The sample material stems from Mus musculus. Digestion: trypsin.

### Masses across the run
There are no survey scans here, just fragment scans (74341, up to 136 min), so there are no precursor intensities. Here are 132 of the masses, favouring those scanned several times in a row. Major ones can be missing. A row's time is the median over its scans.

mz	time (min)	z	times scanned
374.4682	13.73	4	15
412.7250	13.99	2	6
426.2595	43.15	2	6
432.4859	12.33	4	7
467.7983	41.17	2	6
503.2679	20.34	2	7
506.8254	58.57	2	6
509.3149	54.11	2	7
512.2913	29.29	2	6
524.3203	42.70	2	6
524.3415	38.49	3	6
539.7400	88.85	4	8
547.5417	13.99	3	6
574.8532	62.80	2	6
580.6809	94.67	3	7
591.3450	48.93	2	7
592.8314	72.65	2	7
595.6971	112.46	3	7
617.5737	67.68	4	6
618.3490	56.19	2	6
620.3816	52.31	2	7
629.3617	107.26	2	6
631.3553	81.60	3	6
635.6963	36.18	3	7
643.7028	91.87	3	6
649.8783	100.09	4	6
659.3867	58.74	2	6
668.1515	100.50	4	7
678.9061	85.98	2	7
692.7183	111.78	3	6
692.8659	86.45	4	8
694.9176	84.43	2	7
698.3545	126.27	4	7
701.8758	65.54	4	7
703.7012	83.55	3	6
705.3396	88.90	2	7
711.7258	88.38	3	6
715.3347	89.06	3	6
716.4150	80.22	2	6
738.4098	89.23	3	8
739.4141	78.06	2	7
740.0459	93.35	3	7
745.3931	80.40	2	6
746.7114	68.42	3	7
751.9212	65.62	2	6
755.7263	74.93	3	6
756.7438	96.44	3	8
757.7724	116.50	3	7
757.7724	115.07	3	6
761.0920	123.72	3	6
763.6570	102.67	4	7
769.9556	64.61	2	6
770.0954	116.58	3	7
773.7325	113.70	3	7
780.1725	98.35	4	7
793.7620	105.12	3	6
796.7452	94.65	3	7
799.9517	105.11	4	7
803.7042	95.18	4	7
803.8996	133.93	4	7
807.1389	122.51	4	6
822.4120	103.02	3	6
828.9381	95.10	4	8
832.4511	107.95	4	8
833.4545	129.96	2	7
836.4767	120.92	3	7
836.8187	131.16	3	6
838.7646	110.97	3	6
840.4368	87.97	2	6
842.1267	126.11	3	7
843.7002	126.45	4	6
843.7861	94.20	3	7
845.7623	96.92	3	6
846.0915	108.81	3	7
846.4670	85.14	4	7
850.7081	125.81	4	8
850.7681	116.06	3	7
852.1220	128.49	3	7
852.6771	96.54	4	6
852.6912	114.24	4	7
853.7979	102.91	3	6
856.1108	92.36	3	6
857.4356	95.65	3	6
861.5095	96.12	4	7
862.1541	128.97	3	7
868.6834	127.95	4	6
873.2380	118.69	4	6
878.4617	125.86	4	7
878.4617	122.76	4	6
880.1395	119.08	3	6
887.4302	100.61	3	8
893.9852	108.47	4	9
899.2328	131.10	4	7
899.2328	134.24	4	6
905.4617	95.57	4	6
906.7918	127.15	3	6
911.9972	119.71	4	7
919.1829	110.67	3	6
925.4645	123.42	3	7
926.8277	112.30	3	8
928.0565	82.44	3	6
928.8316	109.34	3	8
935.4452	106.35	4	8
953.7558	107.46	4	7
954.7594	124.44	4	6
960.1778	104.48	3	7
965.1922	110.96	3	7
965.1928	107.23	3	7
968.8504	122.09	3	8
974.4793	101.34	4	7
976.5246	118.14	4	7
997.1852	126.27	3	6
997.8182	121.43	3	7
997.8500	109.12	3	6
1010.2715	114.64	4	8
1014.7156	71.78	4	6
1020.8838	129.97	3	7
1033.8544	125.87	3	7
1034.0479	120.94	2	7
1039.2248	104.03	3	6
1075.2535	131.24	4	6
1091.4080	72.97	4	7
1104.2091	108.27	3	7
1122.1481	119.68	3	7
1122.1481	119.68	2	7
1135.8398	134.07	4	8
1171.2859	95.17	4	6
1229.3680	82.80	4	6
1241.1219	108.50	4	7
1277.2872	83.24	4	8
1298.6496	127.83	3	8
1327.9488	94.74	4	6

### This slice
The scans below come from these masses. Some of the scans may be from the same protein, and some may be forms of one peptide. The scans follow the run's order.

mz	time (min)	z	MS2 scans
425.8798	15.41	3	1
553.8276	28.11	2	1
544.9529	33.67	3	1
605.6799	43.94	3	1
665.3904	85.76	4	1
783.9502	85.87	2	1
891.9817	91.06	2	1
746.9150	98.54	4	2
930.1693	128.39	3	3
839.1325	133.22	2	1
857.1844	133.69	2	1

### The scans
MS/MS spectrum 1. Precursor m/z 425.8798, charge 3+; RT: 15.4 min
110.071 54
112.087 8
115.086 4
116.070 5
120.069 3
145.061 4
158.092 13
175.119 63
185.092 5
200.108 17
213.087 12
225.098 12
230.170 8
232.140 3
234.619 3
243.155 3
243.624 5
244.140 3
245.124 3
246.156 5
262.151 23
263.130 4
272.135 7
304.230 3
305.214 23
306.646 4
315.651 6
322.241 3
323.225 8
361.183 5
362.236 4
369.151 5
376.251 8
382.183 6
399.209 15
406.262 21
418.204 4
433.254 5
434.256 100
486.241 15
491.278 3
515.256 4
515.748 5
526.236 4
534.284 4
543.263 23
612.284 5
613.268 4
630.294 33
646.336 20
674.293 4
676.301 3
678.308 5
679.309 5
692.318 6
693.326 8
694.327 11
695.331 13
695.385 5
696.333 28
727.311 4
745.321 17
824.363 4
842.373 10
Candidate peptides: {"(tmtpro)-EPDSGSHSR": "near certain, 99%"}
Annotated peaks:
110.071 54 H immonium
112.087 8 R-NH3 immonium
115.086 4 ?
116.070 5 ?
120.069 3 ?
145.061 4 int SG
158.092 13 y1-NH3
175.119 63 y1
185.092 5 int PD-CO
200.108 17 y3 2+
213.087 12 int PD
225.098 12 int SH
230.170 8 ?
232.140 3 ?
234.619 3 y4-H2O 2+
243.155 3 ?
243.624 5 y4 2+
244.140 3 y2-H2O
245.124 3 y2-NH3
246.156 5 ?
262.151 23 y2
263.130 4 y5-H2O 2+
272.135 7 y5 2+
304.230 3 ?
305.214 23 whole tag
306.646 4 y6-H2O 2+
315.651 6 y6 2+
322.241 3 ?
323.225 8 ?
361.183 5 ?
362.236 4 ?
369.151 5 int SGSH
376.251 8 ?
382.183 6 y3-NH3
399.209 15 y3
406.262 21 a1
418.204 4 ?
433.254 5 ?
434.256 100 b1
486.241 15 y4
491.278 3 ?
515.256 4 ?
515.748 5 ?
526.236 4 y5-NH3
534.284 4 ?
543.263 23 y5
612.284 5 y6-H2O
613.268 4 y6-NH3
630.294 33 y6
646.336 20 b3
674.293 4 ?
676.301 3 ?
678.308 5 ?
679.309 5 ?
692.318 6 ?
693.326 8 ?
694.327 11 ?
695.331 13 ?
695.385 5 ?
696.333 28 ?
727.311 4 y7-H2O
745.321 17 y7
824.363 4 y8-H2O
842.373 10 y8

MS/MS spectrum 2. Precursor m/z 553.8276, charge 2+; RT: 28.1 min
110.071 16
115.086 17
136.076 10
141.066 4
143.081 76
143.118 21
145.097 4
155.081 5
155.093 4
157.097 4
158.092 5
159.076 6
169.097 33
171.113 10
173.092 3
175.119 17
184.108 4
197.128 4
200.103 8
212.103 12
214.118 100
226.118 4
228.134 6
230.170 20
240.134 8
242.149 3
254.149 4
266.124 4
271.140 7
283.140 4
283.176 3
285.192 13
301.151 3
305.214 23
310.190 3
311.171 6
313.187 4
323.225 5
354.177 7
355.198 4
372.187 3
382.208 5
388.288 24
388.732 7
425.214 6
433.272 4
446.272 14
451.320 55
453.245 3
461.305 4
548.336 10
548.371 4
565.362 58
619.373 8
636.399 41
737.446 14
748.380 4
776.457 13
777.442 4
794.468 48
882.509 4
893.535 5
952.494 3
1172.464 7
Candidate peptides: {"AAAVGTANK(tmtpro)": "near certain, 99%"}
Annotated peaks:
110.071 16 ?
115.086 17 a2
136.076 10 ?
141.066 4 int GT-H2O
143.081 76 b2
143.118 21 int AV-CO
145.097 4 int TA-CO
155.081 5 int TA-H2O
155.093 4 ?
157.097 4 int VG
158.092 5 ?
159.076 6 int GT
169.097 33 ?
171.113 10 int AV
173.092 3 int TA
175.119 17 ?
184.108 4 ?
197.128 4 ?
200.103 8 ?
212.103 12 ?
214.118 100 b3
226.118 4 ?
228.134 6 int AVG
230.170 20 ?
240.134 8 ?
242.149 3 int AAV
254.149 4 ?
266.124 4 ?
271.140 7 ?
283.140 4 ?
283.176 3 ?
285.192 13 a4
301.151 3 ?
305.214 23 whole tag
310.190 3 ?
311.171 6 ?
313.187 4 b4
323.225 5 ?
354.177 7 ?
355.198 4 ?
372.187 3 ?
382.208 5 ?
388.288 24 ?
388.732 7 y5-H2O 2+
425.214 6 ?
433.272 4 ?
446.272 14 ?
451.320 55 y1
453.245 3 b6-H2O
461.305 4 ?
548.336 10 y2-NH3
548.371 4 ?
565.362 58 y2
619.373 8 y3-NH3
636.399 41 y3
737.446 14 y4
748.380 4 ?
776.457 13 y5-H2O
777.442 4 y5-NH3
794.468 48 y5
882.509 4 ?
893.535 5 y6
952.494 3 ?
1172.464 7 ?

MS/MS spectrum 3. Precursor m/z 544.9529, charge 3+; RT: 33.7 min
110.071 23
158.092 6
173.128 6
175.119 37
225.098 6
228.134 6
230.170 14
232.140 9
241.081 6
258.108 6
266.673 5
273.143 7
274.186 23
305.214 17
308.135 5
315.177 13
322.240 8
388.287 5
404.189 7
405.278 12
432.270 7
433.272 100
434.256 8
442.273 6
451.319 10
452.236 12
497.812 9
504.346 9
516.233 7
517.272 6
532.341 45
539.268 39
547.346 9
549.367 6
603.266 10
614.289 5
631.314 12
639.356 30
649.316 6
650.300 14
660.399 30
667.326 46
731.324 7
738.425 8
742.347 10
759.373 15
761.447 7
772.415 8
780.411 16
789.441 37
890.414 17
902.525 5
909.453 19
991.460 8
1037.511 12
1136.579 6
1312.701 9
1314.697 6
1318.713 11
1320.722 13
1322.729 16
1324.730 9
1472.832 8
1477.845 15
Candidate peptides: {"(tmtpro)-QVQEIQSHM(ox)GR": "near certain, 99%"}
Annotated peaks:
110.071 23 H immonium
158.092 6 y1-NH3
173.128 6 ?
175.119 37 y1
225.098 6 int SH
228.134 6 int VQ
230.170 14 ?
232.140 9 y2
241.081 6 ?
258.108 6 int QE
266.673 5 ?
273.143 7 ?
274.186 23 ?
305.214 17 whole tag
308.135 5 ?
315.177 13 y3-CH4SO
322.240 8 ?
388.287 5 ?
404.189 7 ?
405.278 12 a1
432.270 7 ?
433.272 100 b1
434.256 8 ?
442.273 6 ?
451.319 10 ?
452.236 12 y4-CH4SO
497.812 9 ?
504.346 9 a2
516.233 7 y4
517.272 6 ?
532.341 45 b2
539.268 39 y5-CH4SO
547.346 9 ?
549.367 6 ?
603.266 10 y5
614.289 5 ?
631.314 12 ?
639.356 30 ?
649.316 6 ?
650.300 14 ?
660.399 30 b3
667.326 46 y6-CH4SO
731.324 7 y6
738.425 8 ?
742.347 10 ?
759.373 15 ?
761.447 7 a4
772.415 8 b4-NH3
780.411 16 y7-CH4SO
789.441 37 b4
890.414 17 ?
902.525 5 b5
909.453 19 y8-CH4SO
991.460 8 ?
1037.511 12 y9-CH4SO
1136.579 6 y10-CH4SO
1312.701 9 ?
1314.697 6 ?
1318.713 11 ?
1320.722 13 ?
1322.729 16 ?
1324.730 9 ?
1472.832 8 ?
1477.845 15 ?

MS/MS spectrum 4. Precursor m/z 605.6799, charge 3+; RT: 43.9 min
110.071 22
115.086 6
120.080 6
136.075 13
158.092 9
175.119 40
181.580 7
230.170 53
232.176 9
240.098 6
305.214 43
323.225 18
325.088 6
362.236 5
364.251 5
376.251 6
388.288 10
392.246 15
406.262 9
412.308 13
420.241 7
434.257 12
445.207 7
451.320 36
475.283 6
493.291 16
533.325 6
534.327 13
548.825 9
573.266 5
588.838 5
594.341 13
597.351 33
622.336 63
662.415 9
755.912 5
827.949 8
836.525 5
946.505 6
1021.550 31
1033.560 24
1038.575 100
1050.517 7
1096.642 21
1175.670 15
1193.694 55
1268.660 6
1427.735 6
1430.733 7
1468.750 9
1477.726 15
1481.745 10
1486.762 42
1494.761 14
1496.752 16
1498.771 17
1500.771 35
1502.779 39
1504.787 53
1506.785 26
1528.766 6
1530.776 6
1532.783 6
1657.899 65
Candidate peptides: none found

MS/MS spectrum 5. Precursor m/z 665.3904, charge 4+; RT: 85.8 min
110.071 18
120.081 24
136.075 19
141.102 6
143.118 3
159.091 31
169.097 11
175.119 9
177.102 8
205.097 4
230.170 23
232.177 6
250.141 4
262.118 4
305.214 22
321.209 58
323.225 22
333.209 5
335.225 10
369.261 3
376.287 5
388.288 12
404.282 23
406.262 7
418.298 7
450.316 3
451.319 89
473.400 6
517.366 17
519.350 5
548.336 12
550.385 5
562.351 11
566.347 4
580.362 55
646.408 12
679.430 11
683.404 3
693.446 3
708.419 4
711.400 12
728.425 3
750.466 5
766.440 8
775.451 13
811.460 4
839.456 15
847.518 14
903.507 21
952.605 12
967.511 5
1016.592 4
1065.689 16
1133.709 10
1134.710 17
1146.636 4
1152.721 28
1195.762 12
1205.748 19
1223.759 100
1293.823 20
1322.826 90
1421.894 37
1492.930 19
Candidate peptides: {"(tmtpro)-K(tmtpro)TNLSAVVAAQSNWEK(tmtpro)": "near certain, 99%"}
Annotated peaks:
110.071 18 ?
120.081 24 ?
136.075 19 ?
141.102 6 ?
143.118 3 ?
159.091 31 W immonium
169.097 11 ?
175.119 9 ?
177.102 8 ?
205.097 4 ?
230.170 23 ?
232.177 6 ?
250.141 4 ?
262.118 4 ?
305.214 22 whole tag
321.209 58 ?
323.225 22 ?
333.209 5 ?
335.225 10 ?
369.261 3 b1 2+
376.287 5 ?
388.288 12 ?
404.282 23 ?
406.262 7 ?
418.298 7 ?
450.316 3 ?
451.319 89 y1
473.400 6 ?
517.366 17 ?
519.350 5 ?
548.336 12 ?
550.385 5 ?
562.351 11 y2-H2O
566.347 4 ?
580.362 55 y2
646.408 12 ?
679.430 11 ?
683.404 3 ?
693.446 3 ?
708.419 4 ?
711.400 12 ?
728.425 3 ?
750.466 5 ?
766.440 8 y3
775.451 13 ?
811.460 4 ?
839.456 15 ?
847.518 14 ?
903.507 21 ?
952.605 12 b3
967.511 5 y5
1016.592 4 ?
1065.689 16 b4
1133.709 10 ?
1134.710 17 b5-H2O
1146.636 4 ?
1152.721 28 b5
1195.762 12 a6
1205.748 19 b6-H2O
1223.759 100 b6
1293.823 20 ?
1322.826 90 b7
1421.894 37 b8
1492.930 19 b9

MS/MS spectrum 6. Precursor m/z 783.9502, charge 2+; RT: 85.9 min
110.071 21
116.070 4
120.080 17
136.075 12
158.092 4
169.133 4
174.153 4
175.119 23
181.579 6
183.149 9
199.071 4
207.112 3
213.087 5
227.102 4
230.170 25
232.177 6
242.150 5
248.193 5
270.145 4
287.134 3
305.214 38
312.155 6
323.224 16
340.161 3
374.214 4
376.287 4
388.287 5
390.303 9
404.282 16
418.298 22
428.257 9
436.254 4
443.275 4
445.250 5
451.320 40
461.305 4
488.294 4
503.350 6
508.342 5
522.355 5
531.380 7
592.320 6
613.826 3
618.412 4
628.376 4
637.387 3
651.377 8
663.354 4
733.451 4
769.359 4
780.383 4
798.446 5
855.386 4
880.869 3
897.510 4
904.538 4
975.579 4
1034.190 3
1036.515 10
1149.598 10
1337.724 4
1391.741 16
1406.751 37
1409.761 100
Candidate peptides: {"(tmtpro)-LLSASQAFAAQR": "near certain, 99%"}
Annotated peaks:
110.071 21 ?
116.070 4 ?
120.080 17 F immonium
136.075 12 ?
158.092 4 y1-NH3
169.133 4 ?
174.153 4 ?
175.119 23 y1
181.579 6 ?
183.149 9 ?
199.071 4 ?
207.112 3 ?
213.087 5 ?
227.102 4 ?
230.170 25 ?
232.177 6 ?
242.150 5 ?
248.193 5 ?
270.145 4 ?
287.134 3 int ASQ
305.214 38 whole tag
312.155 6 ?
323.224 16 ?
340.161 3 ?
374.214 4 y3
376.287 4 ?
388.287 5 ?
390.303 9 a1
404.282 16 ?
418.298 22 b1
428.257 9 ?
436.254 4 ?
443.275 4 ?
445.250 5 y4
451.320 40 ?
461.305 4 ?
488.294 4 ?
503.350 6 ?
508.342 5 ?
522.355 5 ?
531.380 7 b2
592.320 6 y5
613.826 3 ?
618.412 4 b3
628.376 4 ?
637.387 3 ?
651.377 8 ?
663.354 4 y6
733.451 4 ?
769.359 4 ?
780.383 4 ?
798.446 5 ?
855.386 4 ?
880.869 3 ?
897.510 4 ?
904.538 4 b6
975.579 4 b7
1034.190 3 ?
1036.515 10 y10
1149.598 10 y11
1337.724 4 ?
1391.741 16 ?
1406.751 37 ?
1409.761 100 ?

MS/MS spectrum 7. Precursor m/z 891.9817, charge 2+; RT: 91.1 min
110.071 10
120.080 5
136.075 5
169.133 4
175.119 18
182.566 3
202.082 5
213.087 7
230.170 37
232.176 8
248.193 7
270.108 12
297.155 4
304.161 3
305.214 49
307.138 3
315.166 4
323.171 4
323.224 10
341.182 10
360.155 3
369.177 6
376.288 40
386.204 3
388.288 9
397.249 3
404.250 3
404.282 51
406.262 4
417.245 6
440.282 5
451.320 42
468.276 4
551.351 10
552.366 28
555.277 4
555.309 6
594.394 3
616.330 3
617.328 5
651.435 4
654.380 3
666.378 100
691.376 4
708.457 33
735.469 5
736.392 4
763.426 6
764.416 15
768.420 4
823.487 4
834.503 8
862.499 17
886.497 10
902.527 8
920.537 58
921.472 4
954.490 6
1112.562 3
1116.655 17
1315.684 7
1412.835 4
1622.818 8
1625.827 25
Candidate peptides: {"(tmtpro)-YSVNEGLVAEIER": "very likely, 90%"}
Annotated peaks:
110.071 10 ?
120.080 5 ?
136.075 5 Y immonium
169.133 4 ?
175.119 18 y1
182.566 3 ?
202.082 5 ?
213.087 7 ?
230.170 37 ?
232.176 8 ?
248.193 7 ?
270.108 12 ?
297.155 4 ?
304.161 3 y2
305.214 49 whole tag
307.138 3 ?
315.166 4 ?
323.171 4 ?
323.224 10 ?
341.182 10 ?
360.155 3 ?
369.177 6 ?
376.288 40 ?
386.204 3 ?
388.288 9 ?
397.249 3 ?
404.250 3 ?
404.282 51 ?
406.262 4 ?
417.245 6 y3
440.282 5 a1
451.320 42 ?
468.276 4 b1
551.351 10 ?
552.366 28 ?
555.277 4 ?
555.309 6 b2
594.394 3 ?
616.330 3 ?
617.328 5 y5
651.435 4 ?
654.380 3 b3
666.378 100 ?
691.376 4 ?
708.457 33 ?
735.469 5 ?
736.392 4 ?
763.426 6 ?
764.416 15 ?
768.420 4 b4
823.487 4 ?
834.503 8 ?
862.499 17 ?
886.497 10 y8
902.527 8 ?
920.537 58 ?
921.472 4 ?
954.490 6 b6
1112.562 3 y10-NH3
1116.655 17 ?
1315.684 7 y12
1412.835 4 ?
1622.818 8 ?
1625.827 25 ?

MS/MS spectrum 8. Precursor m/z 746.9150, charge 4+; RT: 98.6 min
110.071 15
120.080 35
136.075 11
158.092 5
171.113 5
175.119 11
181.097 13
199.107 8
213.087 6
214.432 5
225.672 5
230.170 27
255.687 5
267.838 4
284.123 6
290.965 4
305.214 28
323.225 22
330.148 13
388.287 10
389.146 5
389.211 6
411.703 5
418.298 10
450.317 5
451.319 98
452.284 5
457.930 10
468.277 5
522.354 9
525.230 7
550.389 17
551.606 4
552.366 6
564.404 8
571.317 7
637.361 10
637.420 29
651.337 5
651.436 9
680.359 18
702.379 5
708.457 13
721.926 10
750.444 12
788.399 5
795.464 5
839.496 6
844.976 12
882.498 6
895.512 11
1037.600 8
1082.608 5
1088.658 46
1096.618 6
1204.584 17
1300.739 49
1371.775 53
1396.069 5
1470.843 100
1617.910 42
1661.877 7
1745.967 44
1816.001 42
Candidate peptides: {"(tmtpro)-YSTK(tmtpro)PDAVFAGAMPTMASVK(tmtpro)": "near certain, 99%"}
Annotated peaks:
110.071 15 ?
120.080 35 F immonium
136.075 11 Y immonium
158.092 5 ?
171.113 5 int AV
175.119 11 ?
181.097 13 int PT-H2O
199.107 8 int PT
213.087 6 int PD
214.432 5 ?
225.672 5 ?
230.170 27 ?
255.687 5 ?
267.838 4 ?
284.123 6 int PDA
290.965 4 ?
305.214 28 whole tag
323.225 22 ?
330.148 13 int MPT
388.287 10 ?
389.146 5 ?
389.211 6 ?
411.703 5 ?
418.298 10 ?
450.317 5 ?
451.319 98 y1
452.284 5 ?
457.930 10 ?
468.277 5 b1
522.354 9 ?
525.230 7 ?
550.389 17 y2
551.606 4 ?
552.366 6 ?
564.404 8 ?
571.317 7 ?
637.361 10 ?
637.420 29 y3
651.337 5 ?
651.436 9 ?
680.359 18 ?
702.379 5 ?
708.457 13 y4
721.926 10 ?
750.444 12 ?
788.399 5 ?
795.464 5 ?
839.496 6 y5
844.976 12 b10 2+
882.498 6 ?
895.512 11 ?
1037.600 8 y7
1082.608 5 ?
1088.658 46 b4
1096.618 6 ?
1204.584 17 ?
1300.739 49 b6
1371.775 53 b7
1396.069 5 ?
1470.843 100 b8
1617.910 42 b9
1661.877 7 ?
1745.967 44 b11
1816.001 42 ?

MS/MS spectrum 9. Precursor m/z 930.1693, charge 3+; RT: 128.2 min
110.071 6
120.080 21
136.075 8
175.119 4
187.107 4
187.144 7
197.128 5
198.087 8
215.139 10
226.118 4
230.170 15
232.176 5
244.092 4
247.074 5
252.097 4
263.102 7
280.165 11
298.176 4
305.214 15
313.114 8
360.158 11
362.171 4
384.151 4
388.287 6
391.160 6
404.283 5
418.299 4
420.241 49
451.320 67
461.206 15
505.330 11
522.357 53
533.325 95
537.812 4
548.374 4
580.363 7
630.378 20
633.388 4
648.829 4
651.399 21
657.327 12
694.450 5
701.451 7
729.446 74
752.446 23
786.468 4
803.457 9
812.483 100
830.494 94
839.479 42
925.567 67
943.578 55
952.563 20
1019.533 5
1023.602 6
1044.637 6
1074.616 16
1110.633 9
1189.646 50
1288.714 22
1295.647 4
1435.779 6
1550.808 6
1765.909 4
Candidate peptides: {"(tmtpro)-DIPVTIMDVFDQSALSTEAK(tmtpro)": "near certain, 99%"}
Annotated peaks:
110.071 6 ?
120.080 21 F immonium
136.075 8 ?
175.119 4 ?
187.107 4 ?
187.144 7 int TI-CO
197.128 5 int PV
198.087 8 ?
215.139 10 int TI
226.118 4 ?
230.170 15 ?
232.176 5 ?
244.092 4 int DQ
247.074 5 int MD
252.097 4 ?
263.102 7 int FD
280.165 11 int PVT-H2O
298.176 4 int PVT
305.214 15 whole tag
313.114 8 ?
360.158 11 int IMD
362.171 4 int DVF
384.151 4 ?
388.287 6 ?
391.160 6 int FDQ
404.283 5 ?
418.299 4 ?
420.241 49 b1
451.320 67 y1
461.206 15 int TIMD
505.330 11 a2
522.357 53 y2
533.325 95 b2
537.812 4 ?
548.374 4 ?
580.363 7 ?
630.378 20 b3
633.388 4 y3-H2O
648.829 4 ?
651.399 21 y3
657.327 12 int PVTIMD
694.450 5 ?
701.451 7 a4
729.446 74 b4
752.446 23 y4
786.468 4 ?
803.457 9 ?
812.483 100 b5-H2O
830.494 94 b5
839.479 42 y5
925.567 67 b6-H2O
943.578 55 b6
952.563 20 y6
1019.533 5 ?
1023.602 6 y7
1044.637 6 ?
1074.616 16 b7
1110.633 9 y8
1189.646 50 b8
1288.714 22 b9
1295.647 4 ?
1435.779 6 b10
1550.808 6 b11
1765.909 4 b13

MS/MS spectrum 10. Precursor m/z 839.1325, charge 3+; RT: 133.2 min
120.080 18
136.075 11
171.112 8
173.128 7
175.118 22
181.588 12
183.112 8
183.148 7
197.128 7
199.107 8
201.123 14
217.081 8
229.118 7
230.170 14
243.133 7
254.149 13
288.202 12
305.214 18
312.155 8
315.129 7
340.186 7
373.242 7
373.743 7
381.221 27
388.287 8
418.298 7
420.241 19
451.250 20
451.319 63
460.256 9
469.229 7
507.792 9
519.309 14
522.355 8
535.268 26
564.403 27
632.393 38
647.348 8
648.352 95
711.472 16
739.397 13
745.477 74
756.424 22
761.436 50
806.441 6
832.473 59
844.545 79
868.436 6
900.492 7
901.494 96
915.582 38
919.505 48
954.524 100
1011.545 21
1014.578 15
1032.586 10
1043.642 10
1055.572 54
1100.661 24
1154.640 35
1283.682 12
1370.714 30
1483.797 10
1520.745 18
Candidate peptides: {"(tmtpro)-DDLIASILSEVTPTPLEELR": "near certain, 99%"}
Annotated peaks:
120.080 18 ?
136.075 11 ?
171.112 8 int TP-CO
173.128 7 int SI-CO
175.118 22 y1
181.588 12 ?
183.112 8 int SI-H2O
183.148 7 ?
197.128 7 ?
199.107 8 int TP
201.123 14 int SI
217.081 8 int SE
229.118 7 int DL
230.170 14 ?
243.133 7 int LE
254.149 13 ?
288.202 12 y2
305.214 18 whole tag
312.155 8 ?
315.129 7 ?
340.186 7 int PLE
373.242 7 ?
373.743 7 ?
381.221 27 ?
388.287 8 ?
418.298 7 ?
420.241 19 b1
451.250 20 ?
451.319 63 ?
460.256 9 ?
469.229 7 int PLEE
507.792 9 ?
519.309 14 ?
522.355 8 ?
535.268 26 b2
564.403 27 ?
632.393 38 ?
647.348 8 ?
648.352 95 b3
711.472 16 ?
739.397 13 y6-NH3
745.477 74 ?
756.424 22 y6
761.436 50 b4
806.441 6 ?
832.473 59 b5
844.545 79 ?
868.436 6 ?
900.492 7 ?
901.494 96 b6-H2O
915.582 38 ?
919.505 48 b6
954.524 100 y8
1011.545 21 ?
1014.578 15 b7-H2O
1032.586 10 b7
1043.642 10 ?
1055.572 54 y9
1100.661 24 ?
1154.640 35 y10
1283.682 12 y11
1370.714 30 y12
1483.797 10 y13
1520.745 18 ?

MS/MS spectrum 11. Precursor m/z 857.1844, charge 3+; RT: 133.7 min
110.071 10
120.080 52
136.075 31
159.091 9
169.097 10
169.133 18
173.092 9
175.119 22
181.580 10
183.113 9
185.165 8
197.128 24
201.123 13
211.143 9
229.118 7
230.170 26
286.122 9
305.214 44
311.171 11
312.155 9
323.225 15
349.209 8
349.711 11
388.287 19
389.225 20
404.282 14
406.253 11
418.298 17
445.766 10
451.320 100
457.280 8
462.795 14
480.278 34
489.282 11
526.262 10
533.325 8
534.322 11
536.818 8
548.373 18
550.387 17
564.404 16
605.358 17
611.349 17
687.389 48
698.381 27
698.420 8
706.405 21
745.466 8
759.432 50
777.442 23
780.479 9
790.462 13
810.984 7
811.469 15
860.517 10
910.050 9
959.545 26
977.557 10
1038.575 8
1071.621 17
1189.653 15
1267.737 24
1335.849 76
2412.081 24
Candidate peptides: {"(tmtpro)-SAAATALSLLVPVFIISC(cam)K(tmtpro)": "near certain, 99%"}
Annotated peaks:
110.071 10 ?
120.080 52 F immonium
136.075 31 ?
159.091 9 ?
169.097 10 ?
169.133 18 ?
173.092 9 ?
175.119 22 ?
181.580 10 ?
183.113 9 ?
185.165 8 ?
197.128 24 ?
201.123 13 ?
211.143 9 ?
229.118 7 ?
230.170 26 ?
286.122 9 ?
305.214 44 whole tag
311.171 11 ?
312.155 9 ?
323.225 15 ?
349.209 8 ?
349.711 11 ?
388.287 19 ?
389.225 20 ?
404.282 14 ?
406.253 11 ?
418.298 17 ?
445.766 10 ?
451.320 100 y1
457.280 8 int PVFI
462.795 14 ?
480.278 34 ?
489.282 11 ?
526.262 10 ?
533.325 8 ?
534.322 11 b3
536.818 8 ?
548.373 18 ?
550.387 17 ?
564.404 16 ?
605.358 17 b4
611.349 17 y2
687.389 48 ?
698.381 27 y3
698.420 8 ?
706.405 21 b5
745.466 8 ?
759.432 50 b6-H2O
777.442 23 b6
780.479 9 ?
790.462 13 ?
810.984 7 ?
811.469 15 y4
860.517 10 ?
910.050 9 ?
959.545 26 b8-H2O
977.557 10 b8
1038.575 8 ?
1071.621 17 y6
1189.653 15 ?
1267.737 24 y8
1335.849 76 ?
2412.081 24 ?

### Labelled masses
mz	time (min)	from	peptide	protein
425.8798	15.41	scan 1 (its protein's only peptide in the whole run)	(tmtpro)-EPDSGSHSR	Wwtr1 (rests on one peptide)
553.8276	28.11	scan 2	AAAVGTANK(tmtpro)	Vcl
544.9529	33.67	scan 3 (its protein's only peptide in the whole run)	(tmtpro)-QVQEIQSHM(ox)GR	Gosr2 (rests on one peptide)
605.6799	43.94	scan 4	no label	-
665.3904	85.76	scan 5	(tmtpro)-K(tmtpro)TNLSAVVAAQSNWEK(tmtpro)	Srp72
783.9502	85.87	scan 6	(tmtpro)-LLSASQAFAAQR	Agpat5
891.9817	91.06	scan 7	(tmtpro)-YSVNEGLVAEIER	Nedd1
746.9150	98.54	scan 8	(tmtpro)-YSTK(tmtpro)PDAVFAGAMPTMASVK(tmtpro)	Dpy19l1
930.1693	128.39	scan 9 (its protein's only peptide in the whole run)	(tmtpro)-DIPVTIMDVFDQSALSTEAK(tmtpro)	Spg21 (rests on one peptide)
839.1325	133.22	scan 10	(tmtpro)-DDLIASILSEVTPTPLEELR	Plcb3
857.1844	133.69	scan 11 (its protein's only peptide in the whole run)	(tmtpro)-SAAATALSLLVPVFIISC(cam)K(tmtpro)	Focad (rests on one peptide)